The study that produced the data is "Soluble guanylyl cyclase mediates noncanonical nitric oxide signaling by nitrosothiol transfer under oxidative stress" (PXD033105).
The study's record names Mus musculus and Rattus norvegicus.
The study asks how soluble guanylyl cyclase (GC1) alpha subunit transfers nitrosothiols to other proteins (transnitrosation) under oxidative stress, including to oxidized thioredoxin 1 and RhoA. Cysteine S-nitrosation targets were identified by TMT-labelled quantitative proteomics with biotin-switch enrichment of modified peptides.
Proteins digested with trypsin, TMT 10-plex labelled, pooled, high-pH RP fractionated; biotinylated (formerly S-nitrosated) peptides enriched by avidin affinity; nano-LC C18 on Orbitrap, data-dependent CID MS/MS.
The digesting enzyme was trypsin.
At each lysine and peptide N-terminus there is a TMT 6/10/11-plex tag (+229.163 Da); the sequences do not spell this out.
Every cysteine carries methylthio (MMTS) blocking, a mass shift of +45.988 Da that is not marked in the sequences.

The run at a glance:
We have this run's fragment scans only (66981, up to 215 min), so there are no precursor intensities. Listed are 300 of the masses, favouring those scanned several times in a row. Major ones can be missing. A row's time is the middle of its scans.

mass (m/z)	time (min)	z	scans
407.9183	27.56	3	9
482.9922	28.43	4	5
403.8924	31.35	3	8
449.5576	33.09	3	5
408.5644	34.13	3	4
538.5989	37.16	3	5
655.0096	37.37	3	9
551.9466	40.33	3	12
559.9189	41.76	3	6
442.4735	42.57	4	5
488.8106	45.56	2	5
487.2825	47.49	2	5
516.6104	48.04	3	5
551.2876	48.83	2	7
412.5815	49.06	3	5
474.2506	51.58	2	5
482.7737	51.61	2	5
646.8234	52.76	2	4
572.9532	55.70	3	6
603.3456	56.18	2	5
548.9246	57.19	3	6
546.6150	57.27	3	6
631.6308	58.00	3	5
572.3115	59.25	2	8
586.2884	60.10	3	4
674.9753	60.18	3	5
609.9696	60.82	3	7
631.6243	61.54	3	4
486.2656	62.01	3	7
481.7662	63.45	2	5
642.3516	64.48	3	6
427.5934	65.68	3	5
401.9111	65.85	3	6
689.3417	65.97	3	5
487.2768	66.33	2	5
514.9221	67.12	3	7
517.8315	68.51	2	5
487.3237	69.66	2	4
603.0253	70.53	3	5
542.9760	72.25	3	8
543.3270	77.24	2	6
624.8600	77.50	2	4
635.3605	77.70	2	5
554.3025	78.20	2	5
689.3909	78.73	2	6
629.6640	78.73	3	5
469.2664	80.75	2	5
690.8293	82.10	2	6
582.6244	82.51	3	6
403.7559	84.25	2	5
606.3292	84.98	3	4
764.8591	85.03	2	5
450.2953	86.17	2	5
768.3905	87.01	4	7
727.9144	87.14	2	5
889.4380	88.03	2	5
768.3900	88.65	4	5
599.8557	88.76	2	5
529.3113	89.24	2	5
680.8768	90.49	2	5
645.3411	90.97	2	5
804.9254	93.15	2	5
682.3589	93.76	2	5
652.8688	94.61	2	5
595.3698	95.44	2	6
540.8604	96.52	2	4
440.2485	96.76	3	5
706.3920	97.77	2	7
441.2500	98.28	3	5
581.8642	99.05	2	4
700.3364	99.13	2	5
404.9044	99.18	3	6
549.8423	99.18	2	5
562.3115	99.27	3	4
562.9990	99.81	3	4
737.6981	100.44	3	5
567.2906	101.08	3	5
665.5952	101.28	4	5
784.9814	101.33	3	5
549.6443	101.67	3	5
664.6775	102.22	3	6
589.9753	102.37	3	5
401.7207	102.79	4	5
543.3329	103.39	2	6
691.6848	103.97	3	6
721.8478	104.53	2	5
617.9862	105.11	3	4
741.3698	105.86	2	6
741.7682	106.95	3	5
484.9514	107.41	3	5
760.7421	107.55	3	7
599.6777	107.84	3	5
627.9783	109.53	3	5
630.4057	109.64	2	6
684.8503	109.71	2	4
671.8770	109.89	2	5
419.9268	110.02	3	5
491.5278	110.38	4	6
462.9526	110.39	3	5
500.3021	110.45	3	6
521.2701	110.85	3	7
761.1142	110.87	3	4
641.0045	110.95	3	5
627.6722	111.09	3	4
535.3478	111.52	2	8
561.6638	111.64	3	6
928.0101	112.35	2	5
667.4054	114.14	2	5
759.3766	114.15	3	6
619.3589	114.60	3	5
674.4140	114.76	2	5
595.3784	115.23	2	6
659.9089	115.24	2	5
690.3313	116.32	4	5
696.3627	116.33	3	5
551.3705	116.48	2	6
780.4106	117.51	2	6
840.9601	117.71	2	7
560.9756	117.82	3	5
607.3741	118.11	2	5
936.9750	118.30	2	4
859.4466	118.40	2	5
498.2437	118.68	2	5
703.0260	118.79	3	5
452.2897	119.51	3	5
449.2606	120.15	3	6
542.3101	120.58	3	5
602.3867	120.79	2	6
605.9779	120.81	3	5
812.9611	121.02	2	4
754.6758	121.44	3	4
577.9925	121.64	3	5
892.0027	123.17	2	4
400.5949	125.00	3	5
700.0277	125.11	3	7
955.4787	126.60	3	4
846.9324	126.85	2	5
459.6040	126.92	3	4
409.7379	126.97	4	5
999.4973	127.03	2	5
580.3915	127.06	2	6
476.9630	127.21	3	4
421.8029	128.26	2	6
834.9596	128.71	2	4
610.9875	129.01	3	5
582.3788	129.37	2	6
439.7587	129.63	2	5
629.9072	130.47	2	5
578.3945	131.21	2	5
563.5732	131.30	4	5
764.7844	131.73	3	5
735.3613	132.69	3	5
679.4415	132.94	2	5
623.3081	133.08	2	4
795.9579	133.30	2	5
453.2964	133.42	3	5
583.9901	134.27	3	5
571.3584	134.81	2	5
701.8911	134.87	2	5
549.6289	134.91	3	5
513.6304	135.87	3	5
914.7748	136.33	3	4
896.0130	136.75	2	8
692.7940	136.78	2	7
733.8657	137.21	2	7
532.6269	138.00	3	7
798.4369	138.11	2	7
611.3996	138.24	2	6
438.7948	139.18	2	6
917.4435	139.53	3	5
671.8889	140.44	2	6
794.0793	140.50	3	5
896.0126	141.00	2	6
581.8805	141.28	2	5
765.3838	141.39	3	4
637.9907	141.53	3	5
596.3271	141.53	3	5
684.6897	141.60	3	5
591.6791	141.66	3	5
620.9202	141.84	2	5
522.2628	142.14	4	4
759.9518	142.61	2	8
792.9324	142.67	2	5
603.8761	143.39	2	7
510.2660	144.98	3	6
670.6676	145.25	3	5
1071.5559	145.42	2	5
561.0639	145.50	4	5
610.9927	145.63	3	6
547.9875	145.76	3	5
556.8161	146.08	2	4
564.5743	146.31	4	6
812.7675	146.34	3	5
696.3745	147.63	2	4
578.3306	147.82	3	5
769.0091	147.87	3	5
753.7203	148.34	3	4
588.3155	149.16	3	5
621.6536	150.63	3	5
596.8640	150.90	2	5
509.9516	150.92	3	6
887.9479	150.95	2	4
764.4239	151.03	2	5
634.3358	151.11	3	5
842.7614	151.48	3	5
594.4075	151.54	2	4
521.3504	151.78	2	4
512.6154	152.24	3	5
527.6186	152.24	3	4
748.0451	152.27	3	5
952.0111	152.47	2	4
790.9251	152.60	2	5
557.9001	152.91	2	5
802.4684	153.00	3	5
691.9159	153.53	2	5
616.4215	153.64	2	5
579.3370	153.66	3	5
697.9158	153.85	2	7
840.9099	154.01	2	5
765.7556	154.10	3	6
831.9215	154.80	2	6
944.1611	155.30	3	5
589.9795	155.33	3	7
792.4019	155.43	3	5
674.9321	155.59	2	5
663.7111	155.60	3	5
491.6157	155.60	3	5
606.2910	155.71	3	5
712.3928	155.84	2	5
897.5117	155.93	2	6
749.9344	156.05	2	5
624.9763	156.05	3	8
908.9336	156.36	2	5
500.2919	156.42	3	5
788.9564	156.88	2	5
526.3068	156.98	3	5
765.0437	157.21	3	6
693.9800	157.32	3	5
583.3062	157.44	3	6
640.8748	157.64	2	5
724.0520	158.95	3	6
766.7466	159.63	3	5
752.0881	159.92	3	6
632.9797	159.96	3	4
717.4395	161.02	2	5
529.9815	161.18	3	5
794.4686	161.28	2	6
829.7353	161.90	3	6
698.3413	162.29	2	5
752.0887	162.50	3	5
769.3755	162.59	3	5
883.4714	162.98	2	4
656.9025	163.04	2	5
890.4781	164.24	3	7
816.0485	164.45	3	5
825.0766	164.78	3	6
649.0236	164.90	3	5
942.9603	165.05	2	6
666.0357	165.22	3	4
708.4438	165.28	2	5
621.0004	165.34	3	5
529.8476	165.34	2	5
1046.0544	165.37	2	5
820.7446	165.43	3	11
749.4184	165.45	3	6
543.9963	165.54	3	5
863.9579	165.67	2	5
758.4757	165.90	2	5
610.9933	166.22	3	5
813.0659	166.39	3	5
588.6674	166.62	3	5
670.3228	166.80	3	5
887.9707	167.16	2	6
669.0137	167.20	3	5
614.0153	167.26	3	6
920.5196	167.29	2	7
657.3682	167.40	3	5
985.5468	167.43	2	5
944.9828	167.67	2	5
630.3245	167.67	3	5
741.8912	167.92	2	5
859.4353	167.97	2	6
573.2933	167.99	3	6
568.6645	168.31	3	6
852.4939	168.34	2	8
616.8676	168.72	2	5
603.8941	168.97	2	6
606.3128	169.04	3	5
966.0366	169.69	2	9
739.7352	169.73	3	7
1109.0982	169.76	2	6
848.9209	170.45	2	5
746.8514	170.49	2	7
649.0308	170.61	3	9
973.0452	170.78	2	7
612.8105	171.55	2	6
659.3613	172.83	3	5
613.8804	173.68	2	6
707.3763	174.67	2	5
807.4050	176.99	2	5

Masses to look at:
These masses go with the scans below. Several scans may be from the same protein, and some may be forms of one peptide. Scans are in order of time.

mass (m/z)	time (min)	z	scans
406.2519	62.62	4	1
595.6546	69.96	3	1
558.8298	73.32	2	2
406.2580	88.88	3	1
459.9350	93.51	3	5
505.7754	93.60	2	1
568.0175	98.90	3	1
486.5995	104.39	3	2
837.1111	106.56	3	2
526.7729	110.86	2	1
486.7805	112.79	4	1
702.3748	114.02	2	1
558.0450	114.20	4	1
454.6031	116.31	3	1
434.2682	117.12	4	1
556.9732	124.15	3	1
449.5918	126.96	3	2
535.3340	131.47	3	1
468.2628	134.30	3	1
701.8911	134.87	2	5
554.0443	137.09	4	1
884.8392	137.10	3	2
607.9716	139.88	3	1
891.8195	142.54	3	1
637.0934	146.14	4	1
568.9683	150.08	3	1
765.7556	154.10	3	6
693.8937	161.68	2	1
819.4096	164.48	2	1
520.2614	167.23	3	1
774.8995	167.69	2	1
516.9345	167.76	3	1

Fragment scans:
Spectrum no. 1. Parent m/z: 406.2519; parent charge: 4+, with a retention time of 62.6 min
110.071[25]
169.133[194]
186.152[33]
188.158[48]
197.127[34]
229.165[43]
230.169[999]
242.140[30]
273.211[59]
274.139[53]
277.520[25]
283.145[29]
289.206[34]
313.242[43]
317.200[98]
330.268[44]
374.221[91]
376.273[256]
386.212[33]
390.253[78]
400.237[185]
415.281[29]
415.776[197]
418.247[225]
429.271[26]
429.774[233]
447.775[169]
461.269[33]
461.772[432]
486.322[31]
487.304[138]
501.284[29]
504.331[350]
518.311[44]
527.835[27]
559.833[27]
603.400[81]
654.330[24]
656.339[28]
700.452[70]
Fragment ions: 376.273 = y1; 504.331 = y2; 603.400 = y3; 700.452 = y4; 317.200 = b1; 418.247 = b2; 461.772 = b4²⁺; 559.833 = b6²⁺; 486.322 = y2-H2O; 487.304 = y2-NH3; 400.237 = b2-H2O; 501.284 = b3-CH4SO; 289.206 = a1; 390.253 = a2; 169.133 = int(PV-CO); 197.127 = int(PV); 230.169 = cleaved tag
Sequence: STM(+15.99)KPVQK (99%)

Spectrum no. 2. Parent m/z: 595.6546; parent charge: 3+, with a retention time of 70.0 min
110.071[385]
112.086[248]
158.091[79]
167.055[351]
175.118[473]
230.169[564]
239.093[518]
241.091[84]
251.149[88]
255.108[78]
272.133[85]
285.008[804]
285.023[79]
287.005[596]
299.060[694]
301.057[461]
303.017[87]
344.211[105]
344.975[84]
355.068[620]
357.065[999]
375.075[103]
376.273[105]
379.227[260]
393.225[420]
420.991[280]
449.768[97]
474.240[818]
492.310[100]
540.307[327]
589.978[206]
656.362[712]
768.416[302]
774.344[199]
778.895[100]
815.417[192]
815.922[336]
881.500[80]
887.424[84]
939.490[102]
Fragment ions: 175.118 = y1; 474.240 = y4; 774.344 = y7; 887.424 = y8; 344.211 = b1; 393.225 = b5²⁺; 449.768 = b6²⁺; 656.362 = b10²⁺; 158.091 = y1-NH3; 272.133 = y2-NH3; 540.307 = b3-NH3; 768.416 = b5-NH3; 881.500 = b6-NH3; 589.978 = precursor-NH3³⁺; 112.086 = immonium R-NH3; 230.169 = cleaved tag
Sequence: NGRVEIIANDQGNR (90%)

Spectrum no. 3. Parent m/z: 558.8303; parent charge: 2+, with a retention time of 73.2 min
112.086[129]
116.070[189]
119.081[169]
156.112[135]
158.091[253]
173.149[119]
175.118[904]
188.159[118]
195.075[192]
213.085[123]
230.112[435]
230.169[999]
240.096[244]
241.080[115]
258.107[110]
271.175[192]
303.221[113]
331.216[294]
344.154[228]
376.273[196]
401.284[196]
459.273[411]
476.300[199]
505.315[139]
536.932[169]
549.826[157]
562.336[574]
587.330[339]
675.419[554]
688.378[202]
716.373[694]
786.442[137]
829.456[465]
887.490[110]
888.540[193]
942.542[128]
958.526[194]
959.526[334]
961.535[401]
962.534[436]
Fragment ions: 175.118 = y1; 401.284 = y3; 786.442 = y6; 331.216 = b1; 459.273 = b2; 587.330 = b3; 716.373 = b4; 829.456 = b5; 942.542 = b6; 158.091 = y1-NH3; 271.175 = y2-NH3; 303.221 = a1; 688.378 = a4; 549.826 = precursor-H2O²⁺; 112.086 = immonium R-NH3; 230.169 = cleaved tag
Sequence: TQQEILR (95%)

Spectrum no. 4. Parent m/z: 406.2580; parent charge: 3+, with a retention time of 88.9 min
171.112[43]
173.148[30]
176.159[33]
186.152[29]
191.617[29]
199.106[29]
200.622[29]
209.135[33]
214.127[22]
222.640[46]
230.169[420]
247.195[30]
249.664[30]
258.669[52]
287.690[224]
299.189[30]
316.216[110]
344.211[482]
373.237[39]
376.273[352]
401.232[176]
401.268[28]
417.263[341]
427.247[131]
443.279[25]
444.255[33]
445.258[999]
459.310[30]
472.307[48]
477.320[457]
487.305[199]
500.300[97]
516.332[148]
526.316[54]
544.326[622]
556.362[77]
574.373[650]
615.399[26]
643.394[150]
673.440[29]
Fragment ions: 376.273 = y1; 477.320 = y2; 574.373 = y3; 287.690 = y3²⁺; 673.440 = y4; 344.211 = b1; 445.258 = b2; 544.326 = b3; 643.394 = b4; 459.310 = y2-H2O; 556.362 = y3-H2O; 427.247 = b2-H2O; 526.316 = b3-H2O; 316.216 = a1; 417.263 = a2; 516.332 = a3; 615.399 = a4; 171.112 = int(PT-CO); 199.106 = int(PT); 230.169 = cleaved tag
Sequence: NTVVPTK (99%)

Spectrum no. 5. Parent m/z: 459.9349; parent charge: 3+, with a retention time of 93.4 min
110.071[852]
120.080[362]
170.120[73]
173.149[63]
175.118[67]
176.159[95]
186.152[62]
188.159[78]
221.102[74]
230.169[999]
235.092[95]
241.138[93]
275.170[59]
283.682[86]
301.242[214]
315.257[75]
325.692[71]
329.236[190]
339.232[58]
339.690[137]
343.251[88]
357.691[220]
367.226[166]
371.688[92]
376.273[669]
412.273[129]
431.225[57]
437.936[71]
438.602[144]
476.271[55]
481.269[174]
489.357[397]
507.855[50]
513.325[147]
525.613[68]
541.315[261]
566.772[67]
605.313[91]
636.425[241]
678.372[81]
Fragment ions: 376.273 = y1; 489.357 = y2; 636.425 = y3; 329.236 = b1; 476.271 = b2; 605.313 = b3; 371.688 = b4²⁺; 412.273 = b2-CH4SO; 541.315 = b3-CH4SO; 678.372 = b4-CH4SO; 301.242 = a1; 438.602 = precursor-CH4SO³⁺; 110.071 = immonium H; 120.080 = immonium F; 230.169 = cleaved tag
Sequence: VM(+15.99)EHFIK (99%)

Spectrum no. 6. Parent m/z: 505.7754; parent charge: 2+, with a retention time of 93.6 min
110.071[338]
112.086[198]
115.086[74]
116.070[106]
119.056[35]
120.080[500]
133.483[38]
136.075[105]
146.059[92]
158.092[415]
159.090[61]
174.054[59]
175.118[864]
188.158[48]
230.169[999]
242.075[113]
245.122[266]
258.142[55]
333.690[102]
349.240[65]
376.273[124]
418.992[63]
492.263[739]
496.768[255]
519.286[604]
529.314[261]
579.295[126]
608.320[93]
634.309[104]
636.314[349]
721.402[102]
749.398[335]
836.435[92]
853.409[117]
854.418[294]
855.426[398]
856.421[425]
Fragment ions: 175.118 = y1; 519.286 = y5; 634.309 = y6; 492.263 = b2; 579.295 = b3; 636.314 = b4; 749.398 = b5; 836.435 = b6; 158.092 = y1-NH3; 245.122 = y2-NH3; 349.240 = a1; 608.320 = a4; 721.402 = a5; 496.768 = precursor-H2O²⁺; 258.142 = int(SGL); 112.086 = immonium R-NH3; 120.080 = immonium F; 230.169 = cleaved tag
Sequence: FDSGLSR (99%)

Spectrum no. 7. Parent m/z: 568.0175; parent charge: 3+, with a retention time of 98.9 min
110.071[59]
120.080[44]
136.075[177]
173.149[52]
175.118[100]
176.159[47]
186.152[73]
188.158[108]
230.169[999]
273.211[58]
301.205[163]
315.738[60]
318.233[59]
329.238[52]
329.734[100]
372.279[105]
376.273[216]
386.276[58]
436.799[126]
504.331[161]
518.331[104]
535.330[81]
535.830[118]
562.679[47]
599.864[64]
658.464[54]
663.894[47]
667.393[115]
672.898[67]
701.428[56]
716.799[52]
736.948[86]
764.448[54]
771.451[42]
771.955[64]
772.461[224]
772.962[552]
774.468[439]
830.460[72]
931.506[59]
Fragment ions: 376.273 = y1; 504.331 = y2; 667.393 = y3; 830.460 = y4; 931.506 = y5; 701.428 = y7²⁺; 301.205 = b1; 658.464 = b2; 329.734 = b2²⁺; 386.276 = b3²⁺; 436.799 = b4²⁺; 518.331 = b5²⁺; 599.864 = b6²⁺; 663.894 = b7²⁺; 273.211 = a1; 136.075 = immonium Y; 230.169 = cleaved tag
Sequence: AKITYYQK (99%)

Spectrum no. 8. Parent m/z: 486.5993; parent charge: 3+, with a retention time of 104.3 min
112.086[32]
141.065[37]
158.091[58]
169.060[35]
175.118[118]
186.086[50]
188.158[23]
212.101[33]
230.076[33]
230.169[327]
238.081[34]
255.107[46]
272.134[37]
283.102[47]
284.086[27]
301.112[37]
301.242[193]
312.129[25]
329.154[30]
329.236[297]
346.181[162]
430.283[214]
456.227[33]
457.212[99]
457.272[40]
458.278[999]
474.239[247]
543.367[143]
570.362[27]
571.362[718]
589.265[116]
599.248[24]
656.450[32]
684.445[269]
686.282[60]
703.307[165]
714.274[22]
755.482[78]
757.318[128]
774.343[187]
Relative to scan 2, this peptide measures about 327.17 Da lighter. Shared peaks include scan 2's y1, y4 and y7.
Fragment ions: 175.118 = y1; 346.181 = y3; 474.239 = y4; 589.265 = y5; 703.307 = y6; 774.343 = y7; 329.236 = b1; 458.278 = b2; 571.362 = b3; 684.445 = b4; 755.482 = b5; 158.091 = y1-NH3; 272.134 = y2-NH3; 329.154 = y3-NH3; 456.227 = y4-H2O; 457.212 = y4-NH3; 686.282 = y6-NH3; 757.318 = y7-NH3; 301.242 = a1; 430.283 = a2; 543.367 = a3; 656.450 = a4; 186.086 = int(AN); 230.076 = int(ND); 301.112 = int(AND); 112.086 = immonium R-NH3; 230.169 = cleaved tag
Sequence: VEIIANDQGNR (99%)

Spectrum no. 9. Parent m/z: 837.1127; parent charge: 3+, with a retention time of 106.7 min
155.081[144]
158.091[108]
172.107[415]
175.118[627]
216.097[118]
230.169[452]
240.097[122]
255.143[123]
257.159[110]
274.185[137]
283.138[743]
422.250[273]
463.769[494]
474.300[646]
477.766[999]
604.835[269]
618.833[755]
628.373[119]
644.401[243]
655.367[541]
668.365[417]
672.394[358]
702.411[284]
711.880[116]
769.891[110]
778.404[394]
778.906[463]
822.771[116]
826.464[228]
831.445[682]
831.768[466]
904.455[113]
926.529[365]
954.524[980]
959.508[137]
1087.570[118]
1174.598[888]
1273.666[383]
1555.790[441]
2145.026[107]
Fragment ions: 175.118 = y1; 274.185 = y2; 474.300 = y4; 702.411 = y6; 831.445 = y7; 959.508 = y8; 1087.570 = y9; 1174.598 = y10; 1273.666 = y11; 1555.790 = y14; 778.404 = y14²⁺; 672.394 = b5; 826.464 = b7; 954.524 = b8; 477.766 = b8²⁺; 618.833 = b11²⁺; 668.365 = b12²⁺; 711.880 = b13²⁺; 904.455 = b16²⁺; 158.091 = y1-NH3; 257.159 = y2-NH3; 769.891 = y14-NH3²⁺; 655.367 = b5-NH3; 644.401 = a5; 926.529 = a8; 155.081 = int(PG); 216.097 = int(SQ); 283.138 = int(PGQ); 230.169 = cleaved tag; 778.906 = y14²⁺ iso1
Sequence: RGAGTPGQPGQVSQQELDTVVR (99%)

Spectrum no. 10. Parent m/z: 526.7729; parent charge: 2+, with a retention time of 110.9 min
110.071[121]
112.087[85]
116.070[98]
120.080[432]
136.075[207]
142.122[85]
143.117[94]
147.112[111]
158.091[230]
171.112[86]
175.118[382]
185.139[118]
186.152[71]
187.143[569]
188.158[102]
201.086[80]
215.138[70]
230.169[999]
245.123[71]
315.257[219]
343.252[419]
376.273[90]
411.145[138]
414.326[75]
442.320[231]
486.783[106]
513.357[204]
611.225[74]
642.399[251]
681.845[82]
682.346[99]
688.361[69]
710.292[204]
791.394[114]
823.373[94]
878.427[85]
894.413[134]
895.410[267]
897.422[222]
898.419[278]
Fragment ions: 175.118 = y1; 411.145 = y3; 611.225 = y5; 710.292 = y6; 343.252 = b1; 442.320 = b2; 513.357 = b3; 642.399 = b4; 791.394 = b5; 878.427 = b6; 158.091 = y1-NH3; 245.123 = y2-NH3; 315.257 = a1; 414.326 = a2; 112.087 = immonium R-NH3; 230.169 = cleaved tag
Sequence: LVAECSR (99%)

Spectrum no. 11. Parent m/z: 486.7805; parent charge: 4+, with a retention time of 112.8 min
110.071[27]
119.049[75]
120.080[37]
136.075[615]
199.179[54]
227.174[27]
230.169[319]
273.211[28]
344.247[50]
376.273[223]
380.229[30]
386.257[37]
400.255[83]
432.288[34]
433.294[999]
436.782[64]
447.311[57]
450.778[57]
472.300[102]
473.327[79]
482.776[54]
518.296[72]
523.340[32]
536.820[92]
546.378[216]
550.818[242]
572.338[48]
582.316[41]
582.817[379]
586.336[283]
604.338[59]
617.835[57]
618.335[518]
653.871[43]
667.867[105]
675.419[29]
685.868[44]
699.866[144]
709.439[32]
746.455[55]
Fragment ions: 376.273 = y1; 433.294 = y2; 546.378 = y3; 709.439 = y4; 482.776 = b4²⁺; 518.296 = b5²⁺; 582.817 = b6²⁺; 618.335 = b7²⁺; 699.866 = b8²⁺; 136.075 = immonium Y; 230.169 = cleaved tag
Sequence: M(+15.99)KETAEAYLGK (99%)

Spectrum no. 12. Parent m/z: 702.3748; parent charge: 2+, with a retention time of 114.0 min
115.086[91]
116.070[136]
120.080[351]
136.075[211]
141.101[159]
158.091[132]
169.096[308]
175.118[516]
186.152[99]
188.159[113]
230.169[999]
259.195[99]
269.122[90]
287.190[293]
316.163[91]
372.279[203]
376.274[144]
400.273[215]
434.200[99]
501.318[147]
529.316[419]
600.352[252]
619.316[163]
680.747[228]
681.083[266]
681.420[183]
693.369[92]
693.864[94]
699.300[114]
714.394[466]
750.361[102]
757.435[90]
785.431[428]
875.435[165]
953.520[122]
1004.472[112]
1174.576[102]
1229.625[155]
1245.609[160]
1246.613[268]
Fragment ions: 175.118 = y1; 619.316 = y5; 875.435 = y8; 1004.472 = y9; 287.190 = b1; 400.273 = b2; 529.316 = b3; 600.352 = b4; 714.394 = b5; 785.431 = b6; 953.520 = b8; 1229.625 = b10; 158.091 = y1-NH3; 434.200 = y3-NH3; 259.195 = a1; 372.279 = a2; 501.318 = a3; 757.435 = a6; 693.369 = precursor-H2O²⁺; 693.864 = precursor-NH3²⁺; 141.101 = int(AP-CO); 169.096 = int(AP); 316.163 = int(PAF); 120.080 = immonium F; 230.169 = cleaved tag
Sequence: GLEANAPAFER (99%)

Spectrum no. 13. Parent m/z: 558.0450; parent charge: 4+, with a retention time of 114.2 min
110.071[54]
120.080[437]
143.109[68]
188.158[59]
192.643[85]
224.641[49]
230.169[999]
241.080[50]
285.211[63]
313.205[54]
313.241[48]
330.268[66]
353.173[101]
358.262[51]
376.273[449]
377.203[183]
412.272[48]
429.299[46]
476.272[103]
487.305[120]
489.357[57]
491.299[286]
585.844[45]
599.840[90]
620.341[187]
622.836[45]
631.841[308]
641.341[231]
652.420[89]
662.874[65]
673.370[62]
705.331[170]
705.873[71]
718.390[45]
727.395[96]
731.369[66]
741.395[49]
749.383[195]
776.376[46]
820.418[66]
Fragment ions: 376.273 = y1; 491.299 = y2; 620.341 = y3; 749.383 = y4; 820.418 = y5; 662.874 = y7²⁺; 727.395 = y8²⁺; 377.203 = b1; 476.272 = b2; 776.376 = b5; 631.841 = b7²⁺; 358.262 = y1-H2O; 731.369 = y4-H2O; 718.390 = y8-H2O²⁺; 412.272 = b2-CH4SO; 641.341 = b4-CH4SO; 622.836 = b7-H2O²⁺; 487.305 = int(EK); 673.370 = int(DAEK); 120.080 = immonium F; 230.169 = cleaved tag
Sequence: M(+15.99)VNDAEKFAEEDK (99%)

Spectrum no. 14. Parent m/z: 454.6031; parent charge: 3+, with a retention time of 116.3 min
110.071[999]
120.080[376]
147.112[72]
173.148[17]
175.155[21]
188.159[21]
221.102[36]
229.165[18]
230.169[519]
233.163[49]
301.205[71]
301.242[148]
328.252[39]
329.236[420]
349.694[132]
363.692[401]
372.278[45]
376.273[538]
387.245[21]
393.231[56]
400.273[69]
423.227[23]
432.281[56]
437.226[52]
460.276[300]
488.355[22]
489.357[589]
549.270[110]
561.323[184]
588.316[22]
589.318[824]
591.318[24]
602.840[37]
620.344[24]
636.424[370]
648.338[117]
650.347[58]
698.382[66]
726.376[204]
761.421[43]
Compared with scan 5, this peptide measures about 16.00 Da lighter. The peaks in common include that scan's b1, y1, y2 and y3. Moved by the same mass, divided by the ion's charge: that scan's b2 to 460.276, b3 to 589.318, b4²⁺ to 363.692.
Fragment ions: 376.273 = y1; 489.357 = y2; 636.424 = y3; 387.245 = y4²⁺; 329.236 = b1; 460.276 = b2; 589.318 = b3; 726.376 = b4; 363.692 = b4²⁺; 437.226 = b5²⁺; 301.242 = a1; 432.281 = a2; 561.323 = a3; 698.382 = a4; 110.071 = immonium H; 120.080 = immonium F; 230.169 = cleaved tag
Sequence: VMEHFIK (99%)

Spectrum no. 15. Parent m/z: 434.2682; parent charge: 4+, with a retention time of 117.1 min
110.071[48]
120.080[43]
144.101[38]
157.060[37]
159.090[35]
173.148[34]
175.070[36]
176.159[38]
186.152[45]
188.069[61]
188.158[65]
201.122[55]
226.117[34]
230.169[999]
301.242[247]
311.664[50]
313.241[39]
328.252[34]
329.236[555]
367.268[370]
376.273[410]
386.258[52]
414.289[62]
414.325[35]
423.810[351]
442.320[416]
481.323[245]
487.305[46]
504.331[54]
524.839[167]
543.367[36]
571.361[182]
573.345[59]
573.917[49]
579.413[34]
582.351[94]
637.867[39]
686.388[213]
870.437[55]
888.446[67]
Fragment ions: 376.273 = y1; 367.268 = y2²⁺; 423.810 = y3²⁺; 481.323 = y4²⁺; 524.839 = y5²⁺; 582.351 = y6²⁺; 329.236 = b1; 442.320 = b2; 571.361 = b3; 686.388 = b4; 888.446 = b6; 573.345 = y6-H2O²⁺; 637.867 = y7-H2O²⁺; 870.437 = b6-H2O; 301.242 = a1; 414.325 = a2; 543.367 = a3; 230.169 = cleaved tag
Sequence: VLEDSDLKK (99%)

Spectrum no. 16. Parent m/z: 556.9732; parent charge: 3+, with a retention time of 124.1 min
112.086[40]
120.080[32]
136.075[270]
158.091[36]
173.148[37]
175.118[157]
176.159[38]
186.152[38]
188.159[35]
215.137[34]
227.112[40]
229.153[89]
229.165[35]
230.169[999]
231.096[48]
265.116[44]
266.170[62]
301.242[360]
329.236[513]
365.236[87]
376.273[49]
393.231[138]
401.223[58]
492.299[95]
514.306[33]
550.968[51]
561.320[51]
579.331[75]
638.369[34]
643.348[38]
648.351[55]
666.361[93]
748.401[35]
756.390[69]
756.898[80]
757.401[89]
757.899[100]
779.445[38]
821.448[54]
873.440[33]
Fragment ions: 175.118 = y1; 266.170 = y4²⁺; 393.231 = b1; 492.299 = b2; 579.331 = b3; 666.361 = b4; 779.445 = b5; 158.091 = y1-NH3; 401.223 = y3-NH3; 514.306 = y4-NH3; 643.348 = y5-NH3; 873.440 = y7-NH3; 561.320 = b3-H2O; 648.351 = b4-H2O; 365.236 = a1; 638.369 = a4; 550.968 = precursor-H2O³⁺; 112.086 = immonium R-NH3; 136.075 = immonium Y; 230.169 = cleaved tag
Sequence: YVSSLTEEISRR (99%)

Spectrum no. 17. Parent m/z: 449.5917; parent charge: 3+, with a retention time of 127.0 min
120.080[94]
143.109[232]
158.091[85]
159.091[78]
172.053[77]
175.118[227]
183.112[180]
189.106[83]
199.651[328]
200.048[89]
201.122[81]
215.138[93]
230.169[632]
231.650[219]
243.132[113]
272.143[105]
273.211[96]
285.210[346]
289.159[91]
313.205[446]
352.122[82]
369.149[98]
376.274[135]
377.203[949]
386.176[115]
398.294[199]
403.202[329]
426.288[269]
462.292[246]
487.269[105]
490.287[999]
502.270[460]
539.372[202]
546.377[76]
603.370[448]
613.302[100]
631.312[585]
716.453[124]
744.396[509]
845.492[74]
Fragment ions: 175.118 = y1; 289.159 = y2; 403.202 = y3; 502.270 = y4; 631.312 = y5; 744.396 = y6; 377.203 = b1; 490.287 = b2; 603.370 = b3; 716.453 = b4; 845.492 = b5; 158.091 = y1-NH3; 386.176 = y3-NH3; 613.302 = y5-H2O; 426.288 = b2-CH4SO; 539.372 = b3-CH4SO; 462.292 = a2; 215.138 = int(LE-CO); 243.132 = int(LE); 230.169 = cleaved tag
Sequence: M(+15.99)ILLEVNNR (99%)

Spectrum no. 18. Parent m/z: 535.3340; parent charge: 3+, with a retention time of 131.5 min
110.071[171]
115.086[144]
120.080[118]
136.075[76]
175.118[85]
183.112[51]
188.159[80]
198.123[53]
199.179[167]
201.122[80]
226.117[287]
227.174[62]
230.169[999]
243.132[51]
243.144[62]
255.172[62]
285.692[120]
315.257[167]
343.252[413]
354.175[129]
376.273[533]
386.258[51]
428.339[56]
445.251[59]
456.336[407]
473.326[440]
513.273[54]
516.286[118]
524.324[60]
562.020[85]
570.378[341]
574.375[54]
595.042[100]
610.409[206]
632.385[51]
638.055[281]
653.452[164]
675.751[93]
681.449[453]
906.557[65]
Fragment ions: 376.273 = y1; 473.326 = y2; 570.378 = y3; 285.692 = y3²⁺; 343.252 = b1; 456.336 = b2; 610.409 = b4; 681.449 = b5; 906.557 = b7; 315.257 = a1; 428.339 = a2; 653.452 = a5; 198.123 = int(PQ-CO); 226.117 = int(PQ); 354.175 = int(PQQ); 230.169 = cleaved tag
Sequence: LLPGAPQQPPK (99%)

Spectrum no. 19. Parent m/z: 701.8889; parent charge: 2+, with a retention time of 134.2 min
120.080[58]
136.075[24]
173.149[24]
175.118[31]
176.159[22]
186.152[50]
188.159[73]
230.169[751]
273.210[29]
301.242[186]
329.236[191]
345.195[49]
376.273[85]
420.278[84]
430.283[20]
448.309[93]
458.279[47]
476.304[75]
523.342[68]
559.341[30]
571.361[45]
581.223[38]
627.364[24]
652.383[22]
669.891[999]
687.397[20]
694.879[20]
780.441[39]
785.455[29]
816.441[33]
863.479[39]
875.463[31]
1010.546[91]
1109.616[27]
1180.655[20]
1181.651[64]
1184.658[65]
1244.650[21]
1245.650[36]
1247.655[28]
Fragment ions: 376.273 = y1; 523.342 = y2; 652.383 = y3; 780.441 = y4; 329.236 = b1; 476.304 = b2; 863.479 = y5-CH4SO; 1010.546 = y6-CH4SO; 559.341 = b3-CH4SO; 687.397 = b4-CH4SO; 816.441 = b5-CH4SO; 301.242 = a1; 448.309 = a2; 669.891 = precursor-CH4SO²⁺; 120.080 = immonium F; 230.169 = cleaved tag
Sequence: VFM(+15.99)QEFK (99%)

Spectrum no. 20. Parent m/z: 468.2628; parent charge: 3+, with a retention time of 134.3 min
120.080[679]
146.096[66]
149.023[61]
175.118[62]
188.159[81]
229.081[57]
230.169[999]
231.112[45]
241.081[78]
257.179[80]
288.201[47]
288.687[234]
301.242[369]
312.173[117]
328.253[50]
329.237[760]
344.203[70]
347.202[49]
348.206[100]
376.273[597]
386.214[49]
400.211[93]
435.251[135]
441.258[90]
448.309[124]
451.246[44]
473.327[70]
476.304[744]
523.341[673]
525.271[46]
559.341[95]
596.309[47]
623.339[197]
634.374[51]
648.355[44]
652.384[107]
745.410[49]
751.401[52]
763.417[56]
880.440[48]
Same neutral mass as scan 19, in a different charge state and at about the same time. Shared peaks include that scan's b1, b2, y1, y2 and y3.
Fragment ions: 376.273 = y1; 523.341 = y2; 652.384 = y3; 329.237 = b1; 476.304 = b2; 623.339 = b3; 751.401 = b4; 880.440 = b5; 634.374 = y3-H2O; 763.417 = y4-NH3; 559.341 = b3-CH4SO; 301.242 = a1; 448.309 = a2; 120.080 = immonium F; 230.169 = cleaved tag
Sequence: VFM(+15.99)QEFK (99%)

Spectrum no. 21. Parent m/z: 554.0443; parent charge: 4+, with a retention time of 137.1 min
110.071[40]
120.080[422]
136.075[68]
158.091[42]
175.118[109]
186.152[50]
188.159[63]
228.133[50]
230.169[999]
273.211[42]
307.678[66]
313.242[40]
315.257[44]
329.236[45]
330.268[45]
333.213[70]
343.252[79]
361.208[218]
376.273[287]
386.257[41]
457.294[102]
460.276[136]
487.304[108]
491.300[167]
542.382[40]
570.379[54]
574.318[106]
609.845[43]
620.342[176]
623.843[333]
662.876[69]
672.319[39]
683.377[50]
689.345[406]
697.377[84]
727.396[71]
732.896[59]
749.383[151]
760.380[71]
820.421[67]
Compared with scan 13, the neutral mass is about 16.00 Da lighter. The peaks in common include that scan's y1, y2, y3, y4, y5, y7²⁺ and y8²⁺. Shifted by that mass, divided by the ion's charge: that scan's b1 to 361.208, b2 to 460.276, b5 to 760.380, b7²⁺ to 623.843.
Fragment ions: 376.273 = y1; 491.300 = y2; 620.342 = y3; 749.383 = y4; 820.421 = y5; 662.876 = y7²⁺; 727.396 = y8²⁺; 361.208 = b1; 460.276 = b2; 574.318 = b3; 689.345 = b4; 760.380 = b5; 623.843 = b7²⁺; 697.377 = b8²⁺; 732.896 = b9²⁺; 672.319 = b4-NH3; 333.213 = a1; 487.304 = int(EK); 120.080 = immonium F; 230.169 = cleaved tag
Sequence: MVNDAEKFAEEDK (99%)

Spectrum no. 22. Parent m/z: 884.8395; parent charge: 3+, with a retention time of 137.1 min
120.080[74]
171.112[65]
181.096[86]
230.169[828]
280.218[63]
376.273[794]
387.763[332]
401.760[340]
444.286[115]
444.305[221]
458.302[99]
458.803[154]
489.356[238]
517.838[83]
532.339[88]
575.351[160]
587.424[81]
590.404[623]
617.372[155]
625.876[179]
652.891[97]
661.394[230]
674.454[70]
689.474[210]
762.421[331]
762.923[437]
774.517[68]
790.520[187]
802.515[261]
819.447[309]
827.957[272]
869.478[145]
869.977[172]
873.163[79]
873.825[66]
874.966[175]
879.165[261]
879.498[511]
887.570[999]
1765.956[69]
Fragment ions: 376.273 = y1; 489.356 = y2; 590.404 = y3; 689.474 = y4; 790.520 = y5; 887.570 = y6; 444.286 = y6²⁺; 587.424 = b1; 674.454 = b2; 802.515 = b3; 401.760 = b3²⁺; 458.302 = b4²⁺; 575.351 = b6²⁺; 625.876 = b7²⁺; 661.394 = b8²⁺; 762.421 = b10²⁺; 819.447 = b11²⁺; 1765.956 = b12; 874.966 = b12-NH3²⁺; 774.517 = a3; 879.165 = precursor-NH3³⁺; 120.080 = immonium F; 230.169 = cleaved tag; 762.923 = b10²⁺ iso1; 879.498 = precursor-NH3³⁺ iso1
Sequence: KSQIFSTASDNQPTVTIK (99%)

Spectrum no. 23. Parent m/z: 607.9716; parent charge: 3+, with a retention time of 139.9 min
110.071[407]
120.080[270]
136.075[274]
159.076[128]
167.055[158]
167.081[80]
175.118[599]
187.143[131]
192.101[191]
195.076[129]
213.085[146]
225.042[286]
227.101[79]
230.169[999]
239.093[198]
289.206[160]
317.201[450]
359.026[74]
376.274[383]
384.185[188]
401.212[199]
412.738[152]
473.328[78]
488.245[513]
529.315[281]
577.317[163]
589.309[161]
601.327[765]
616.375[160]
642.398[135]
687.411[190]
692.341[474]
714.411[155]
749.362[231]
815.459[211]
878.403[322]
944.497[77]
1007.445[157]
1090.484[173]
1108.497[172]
Fragment ions: 175.118 = y1; 401.212 = y3; 488.245 = y4; 601.327 = y5; 714.411 = y6; 815.459 = y7; 944.497 = y8; 317.201 = b1; 577.317 = b3; 692.341 = b4; 749.362 = b5; 878.403 = b6; 1007.445 = b7; 1108.497 = b8; 384.185 = y3-NH3; 1090.484 = b8-H2O; 289.206 = a1; 227.101 = int(PE); 136.075 = immonium Y; 230.169 = cleaved tag
Sequence: SPYDGEETLLSPER (99%)

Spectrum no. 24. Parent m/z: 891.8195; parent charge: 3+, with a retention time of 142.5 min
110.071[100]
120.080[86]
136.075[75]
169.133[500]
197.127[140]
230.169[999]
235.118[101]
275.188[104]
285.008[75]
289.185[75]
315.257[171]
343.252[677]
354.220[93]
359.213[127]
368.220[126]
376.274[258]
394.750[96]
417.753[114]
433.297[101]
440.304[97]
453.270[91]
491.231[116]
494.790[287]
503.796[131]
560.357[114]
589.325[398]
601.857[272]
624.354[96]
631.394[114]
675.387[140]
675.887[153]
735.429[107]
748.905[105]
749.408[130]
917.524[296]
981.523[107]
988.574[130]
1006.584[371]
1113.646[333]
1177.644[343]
Fragment ions: 376.274 = y1; 624.354 = y3; 981.523 = y7; 1177.644 = y9; 589.325 = y9²⁺; 343.252 = b1; 440.304 = b2; 289.185 = b3²⁺; 735.429 = b5; 368.220 = b5²⁺; 417.753 = b6²⁺; 453.270 = b7²⁺; 1006.584 = b8; 503.796 = b8²⁺; 601.857 = b10²⁺; 675.387 = b11²⁺; 748.905 = b12²⁺; 560.357 = y3-CH4SO; 631.394 = y4-CH4SO; 917.524 = y7-CH4SO; 1113.646 = y9-CH4SO; 359.213 = b5-H2O²⁺; 988.574 = b8-H2O; 494.790 = b8-H2O²⁺; 315.257 = a1; 169.133 = int(PV-CO); 197.127 = int(PV); 235.118 = int(PH); 491.231 = int(PVFM(+15.99)); 110.071 = immonium H; 120.080 = immonium F; 230.169 = cleaved tag; 675.887 = b11²⁺ iso1; 749.408 = b12²⁺ iso1
Sequence: LPHGTVATPVFM(+15.99)PVGTQATM(+15.99)K (99%)

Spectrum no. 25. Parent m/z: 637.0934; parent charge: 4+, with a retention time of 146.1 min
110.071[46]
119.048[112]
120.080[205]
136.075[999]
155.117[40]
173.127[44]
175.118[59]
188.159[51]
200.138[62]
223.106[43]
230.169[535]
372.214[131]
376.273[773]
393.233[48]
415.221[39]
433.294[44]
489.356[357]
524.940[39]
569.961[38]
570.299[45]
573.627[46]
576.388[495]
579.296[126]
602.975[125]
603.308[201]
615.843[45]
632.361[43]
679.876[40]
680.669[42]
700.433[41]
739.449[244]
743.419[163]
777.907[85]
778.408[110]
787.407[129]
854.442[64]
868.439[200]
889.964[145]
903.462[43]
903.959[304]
Fragment ions: 376.273 = y1; 489.356 = y2; 576.388 = y3; 739.449 = y4; 743.419 = b4; 372.214 = b4²⁺; 415.221 = b8³⁺; 524.940 = b11³⁺; 868.439 = b12²⁺; 579.296 = b12³⁺; 903.959 = b13²⁺; 602.975 = b13³⁺; 777.907 = b11-H2O²⁺; 136.075 = immonium Y; 230.169 = cleaved tag; 603.308 = b13³⁺ iso1; 778.408 = b11-H2O²⁺ iso1
Sequence: ERIDTRNELESYAYSLK (99%)

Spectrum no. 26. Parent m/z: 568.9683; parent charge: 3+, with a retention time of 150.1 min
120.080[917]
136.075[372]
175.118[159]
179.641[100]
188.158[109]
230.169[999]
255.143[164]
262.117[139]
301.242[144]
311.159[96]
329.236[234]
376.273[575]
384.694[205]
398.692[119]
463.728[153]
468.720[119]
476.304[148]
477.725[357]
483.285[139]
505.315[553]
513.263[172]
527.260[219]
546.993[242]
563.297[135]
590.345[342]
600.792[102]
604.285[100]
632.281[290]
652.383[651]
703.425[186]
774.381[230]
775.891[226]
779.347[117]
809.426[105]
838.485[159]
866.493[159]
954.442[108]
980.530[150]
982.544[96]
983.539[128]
Fragment ions: 376.273 = y1; 505.315 = y2; 652.383 = y3; 838.485 = y5; 398.692 = b4²⁺; 954.442 = b6; 477.725 = b6²⁺; 527.260 = b7²⁺; 600.792 = b8²⁺; 483.285 = b2-NH3; 632.281 = b3-NH3; 779.347 = b4-NH3; 468.720 = b6-H2O²⁺; 563.297 = precursor-NH3³⁺; 120.080 = immonium F; 230.169 = cleaved tag
Sequence: RNCFASVFEK (99%)
Probable co-eluting peptide: VFNLYPR (2+), giving 175.118 = y1; 476.304 = b2; 590.345 = b3; 703.425 = b4; 809.426 = y6; 866.493 = b5

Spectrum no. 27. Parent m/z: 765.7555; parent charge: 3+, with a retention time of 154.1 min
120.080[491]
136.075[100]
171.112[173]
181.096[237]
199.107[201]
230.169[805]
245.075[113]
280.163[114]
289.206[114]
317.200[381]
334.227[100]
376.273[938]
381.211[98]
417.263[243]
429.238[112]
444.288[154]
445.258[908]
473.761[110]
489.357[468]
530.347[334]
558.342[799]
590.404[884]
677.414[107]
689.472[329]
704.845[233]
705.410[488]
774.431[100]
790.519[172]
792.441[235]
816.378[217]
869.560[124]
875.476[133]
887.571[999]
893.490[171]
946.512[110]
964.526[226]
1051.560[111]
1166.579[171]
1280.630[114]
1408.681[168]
Relative to scan 22, this peptide measures about 357.25 Da lighter. The peaks in common include scan 22's y1, y2, y3, y4, y5, y6 and y6²⁺. Moved by the same mass: that scan's b2 to 317.200 (b1 here), b3 to 445.258 (b2 here), b12 to 1408.681 (b11 here).
Fragment ions: 376.273 = y1; 489.357 = y2; 590.404 = y3; 689.472 = y4; 790.519 = y5; 887.571 = y6; 444.288 = y6²⁺; 317.200 = b1; 445.258 = b2; 558.342 = b3; 705.410 = b4; 792.441 = b5; 893.490 = b6; 964.526 = b7; 1051.560 = b8; 1166.579 = b9; 1280.630 = b10; 1408.681 = b11; 869.560 = y6-H2O; 774.431 = b5-H2O; 875.476 = b6-H2O; 946.512 = b7-H2O; 289.206 = a1; 417.263 = a2; 530.347 = a3; 677.414 = a4; 171.112 = int(PT-CO); 181.096 = int(PT-H2O); 199.107 = int(PT); 120.080 = immonium F; 230.169 = cleaved tag
Sequence: SQIFSTASDNQPTVTIK (99%)

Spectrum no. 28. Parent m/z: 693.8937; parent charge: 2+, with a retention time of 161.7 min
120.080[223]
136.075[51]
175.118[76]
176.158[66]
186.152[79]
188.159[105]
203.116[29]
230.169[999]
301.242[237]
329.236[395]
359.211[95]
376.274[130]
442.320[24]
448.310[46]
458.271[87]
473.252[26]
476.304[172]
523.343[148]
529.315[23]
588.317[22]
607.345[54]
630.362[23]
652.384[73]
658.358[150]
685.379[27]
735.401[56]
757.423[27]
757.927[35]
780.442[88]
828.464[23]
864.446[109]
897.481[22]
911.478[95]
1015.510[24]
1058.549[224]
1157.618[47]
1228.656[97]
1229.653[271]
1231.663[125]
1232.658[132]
Against scan 19, this peptide measures about 15.99 Da lighter. The peaks in common include that scan's b1, b2, y1, y2, y3 and y4.
Fragment ions: 376.274 = y1; 523.343 = y2; 652.384 = y3; 780.442 = y4; 911.478 = y5; 1058.549 = y6; 329.236 = b1; 476.304 = b2; 607.345 = b3; 735.401 = b4; 864.446 = b5; 301.242 = a1; 448.310 = a2; 685.379 = precursor-NH3²⁺; 120.080 = immonium F; 230.169 = cleaved tag
Sequence: VFMQEFK (99%)

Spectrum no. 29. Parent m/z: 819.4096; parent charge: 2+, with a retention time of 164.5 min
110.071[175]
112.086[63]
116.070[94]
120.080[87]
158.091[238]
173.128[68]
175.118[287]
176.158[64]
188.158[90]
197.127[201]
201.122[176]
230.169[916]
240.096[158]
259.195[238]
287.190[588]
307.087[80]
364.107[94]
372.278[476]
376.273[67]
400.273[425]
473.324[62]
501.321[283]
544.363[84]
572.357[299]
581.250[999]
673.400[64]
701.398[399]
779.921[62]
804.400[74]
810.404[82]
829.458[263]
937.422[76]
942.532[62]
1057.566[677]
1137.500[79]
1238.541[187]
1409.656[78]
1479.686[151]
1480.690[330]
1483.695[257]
Fragment ions: 175.118 = y1; 581.250 = y5; 937.422 = y8; 1137.500 = y10; 1238.541 = y11; 287.190 = b1; 400.273 = b2; 501.321 = b3; 572.357 = b4; 701.398 = b5; 829.458 = b6; 942.532 = b7; 1057.566 = b8; 158.091 = y1-NH3; 307.087 = y2-NH3; 364.107 = y3-NH3; 259.195 = a1; 372.278 = a2; 473.324 = a3; 544.363 = a4; 673.400 = a5; 810.404 = precursor-H2O²⁺; 173.128 = int(SL-CO); 201.122 = int(SL); 112.086 = immonium R-NH3; 230.169 = cleaved tag
Sequence: GITAEQLDSLGCR (99%)

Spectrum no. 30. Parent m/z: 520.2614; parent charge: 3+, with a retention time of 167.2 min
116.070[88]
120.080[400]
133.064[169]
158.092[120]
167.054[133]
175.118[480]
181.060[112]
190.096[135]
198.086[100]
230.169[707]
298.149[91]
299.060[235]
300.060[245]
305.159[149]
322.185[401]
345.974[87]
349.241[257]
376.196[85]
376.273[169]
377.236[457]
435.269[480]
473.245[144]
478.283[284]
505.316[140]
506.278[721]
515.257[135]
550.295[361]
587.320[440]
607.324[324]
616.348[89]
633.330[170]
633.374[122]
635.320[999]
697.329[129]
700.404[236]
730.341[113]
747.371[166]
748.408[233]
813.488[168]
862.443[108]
Fragment ions: 175.118 = y1; 322.185 = y2; 435.269 = y3; 550.295 = y4; 697.329 = y5; 377.236 = b1; 506.278 = b2; 635.320 = b3; 748.408 = b4; 862.443 = b5; 158.092 = y1-NH3; 305.159 = y2-NH3; 633.330 = y5-CH4SO; 747.371 = y6-CH4SO; 349.241 = a1; 478.283 = a2; 607.324 = a3; 120.080 = immonium F; 230.169 = cleaved tag
Sequence: FEELNM(+15.99)DLFR (99%)

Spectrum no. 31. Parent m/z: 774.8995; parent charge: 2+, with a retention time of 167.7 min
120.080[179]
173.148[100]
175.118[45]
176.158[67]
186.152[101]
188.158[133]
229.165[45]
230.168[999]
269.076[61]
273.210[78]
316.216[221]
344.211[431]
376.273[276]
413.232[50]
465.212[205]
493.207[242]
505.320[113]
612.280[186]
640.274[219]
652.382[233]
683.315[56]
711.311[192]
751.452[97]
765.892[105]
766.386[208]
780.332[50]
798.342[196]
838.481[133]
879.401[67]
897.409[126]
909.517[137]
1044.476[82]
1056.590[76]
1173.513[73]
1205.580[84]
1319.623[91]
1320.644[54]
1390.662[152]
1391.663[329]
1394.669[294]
Against scan 26, the neutral mass is about 156.10 Da lighter. Recurring here: that scan's y1, y2, y3 and y5. Moved by the same mass: scan 26's b6 to 798.342 (b5 here).
Fragment ions: 376.273 = y1; 505.320 = y2; 652.382 = y3; 751.452 = y4; 838.481 = y5; 909.517 = y6; 1056.590 = y7; 1205.580 = y8; 344.211 = b1; 493.207 = b2; 640.274 = b3; 711.311 = b4; 798.342 = b5; 897.409 = b6; 1044.476 = b7; 1173.513 = b8; 780.332 = b5-H2O; 879.401 = b6-H2O; 316.216 = a1; 465.212 = a2; 612.280 = a3; 683.315 = a4; 765.892 = precursor-H2O²⁺; 766.386 = precursor-NH3²⁺; 120.080 = immonium F; 230.168 = cleaved tag
Sequence: NCFASVFEK (99%)

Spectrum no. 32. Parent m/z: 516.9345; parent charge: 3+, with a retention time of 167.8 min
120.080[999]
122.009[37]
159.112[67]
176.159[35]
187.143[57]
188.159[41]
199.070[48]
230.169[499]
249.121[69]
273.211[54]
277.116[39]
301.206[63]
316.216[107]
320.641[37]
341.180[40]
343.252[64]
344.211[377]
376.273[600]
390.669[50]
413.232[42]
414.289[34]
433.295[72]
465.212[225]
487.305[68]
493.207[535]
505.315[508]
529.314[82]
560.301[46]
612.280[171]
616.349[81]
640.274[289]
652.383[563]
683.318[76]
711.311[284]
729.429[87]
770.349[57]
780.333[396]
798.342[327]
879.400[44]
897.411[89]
The same neutral mass as scan 31, in a different charge state and at about the same time. Recurring here: that scan's b2, b3, b4, b5, b6, y1, y2 and y3.
Fragment ions: 376.273 = y1; 505.315 = y2; 652.383 = y3; 344.211 = b1; 493.207 = b2; 640.274 = b3; 711.311 = b4; 798.342 = b5; 897.411 = b6; 487.305 = y2-H2O; 780.333 = b5-H2O; 879.400 = b6-H2O; 316.216 = a1; 465.212 = a2; 612.280 = a3; 683.318 = a4; 770.349 = a5; 249.121 = int(FE-CO); 277.116 = int(FE); 120.080 = immonium F; 230.169 = cleaved tag
Sequence: NCFASVFEK (99%)

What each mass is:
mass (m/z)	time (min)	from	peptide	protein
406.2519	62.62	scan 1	STM(+15.99)KPVQK	Hspa5
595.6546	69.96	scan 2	NGRVEIIANDQGNR	Hspa5
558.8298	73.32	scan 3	TQQEILR	a variant or close relative of Lman1
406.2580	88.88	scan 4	NTVVPTK	Hspa5
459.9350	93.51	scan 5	VM(+15.99)EHFIK	Hspa5
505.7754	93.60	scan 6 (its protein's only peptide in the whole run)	FDSGLSR	Znf22 (rests on one peptide)
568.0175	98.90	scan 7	AKITYYQK	Lman1
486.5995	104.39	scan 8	VEIIANDQGNR	Hspa5 (or a close relative)
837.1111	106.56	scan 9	RGAGTPGQPGQVSQQELDTVVR	Lman1
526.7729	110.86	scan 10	LVAECSR	Qtrt1
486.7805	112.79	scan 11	M(+15.99)KETAEAYLGK	Hspa5
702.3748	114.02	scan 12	GLEANAPAFER	Synj2
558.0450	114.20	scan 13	M(+15.99)VNDAEKFAEEDK	Hspa5
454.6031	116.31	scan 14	VMEHFIK	Hspa5
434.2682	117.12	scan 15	VLEDSDLKK	Hspa5
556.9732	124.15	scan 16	YVSSLTEEISRR	Lman1
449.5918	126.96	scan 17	M(+15.99)ILLEVNNR	Arpc2
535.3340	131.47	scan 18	LLPGAPQQPPK	Synj2
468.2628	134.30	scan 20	VFM(+15.99)QEFK	Arpc2
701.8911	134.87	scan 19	VFM(+15.99)QEFK	Arpc2
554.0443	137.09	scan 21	MVNDAEKFAEEDK	Hspa5
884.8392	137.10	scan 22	KSQIFSTASDNQPTVTIK	Hspa5
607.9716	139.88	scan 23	SPYDGEETLLSPER	Qtrt1
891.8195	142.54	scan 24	LPHGTVATPVFM(+15.99)PVGTQATM(+15.99)K	Qtrt1
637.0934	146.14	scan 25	ERIDTRNELESYAYSLK	Hspa5
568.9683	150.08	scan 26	RNCFASVFEK	Arpc2
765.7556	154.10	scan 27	SQIFSTASDNQPTVTIK	Hspa5
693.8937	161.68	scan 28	VFMQEFK	Arpc2
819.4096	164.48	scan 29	GITAEQLDSLGCR	Qtrt1
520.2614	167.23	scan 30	FEELNM(+15.99)DLFR	Hspa5
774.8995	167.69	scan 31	NCFASVFEK	Arpc2
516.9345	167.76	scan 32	NCFASVFEK	Arpc2

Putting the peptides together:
- Scans 1, 2, 4, 5, 8, 11, 13, 14, 15, 21, 22, 25, 27 and 30: 12 peptides of Endoplasmic reticulum chaperone BiP (Hspa5, P06761, Rattus norvegicus). These scans cover residues 47-60, 153-163, 262-268, 327-353, 440-464, 541-553 and 557-573 of its 654 residues. 1 of the peptides could also come from a close relative.
- Scans 3, 7, 9 and 16: 4 peptides of Protein ERGIC-53 (Lman1, Q62902, Rattus norvegicus) or of its close relatives.
- Scans 10, 23, 24 and 29: 4 peptides of Queuine tRNA-ribosyltransferase catalytic subunit 1 (Qtrt1, Q4QR99, Rattus norvegicus). These scans cover residues 19-25, 35-68 and 129-142 of its 403 residues.
- Scans 12 and 18: 2 peptides of Synaptojanin-2 (Synj2, O55207, Rattus norvegicus). These scans cover residues 276-286 and 1159-1169 of its 1496 residues.
- Scans 17, 19, 20, 26, 28, 31 and 32: 4 peptides of Actin-related protein 2/3 complex subunit 2 (Arpc2, P85970, Rattus norvegicus). These scans cover residues 1-9, 118-127 and 180-186 of its 300 residues.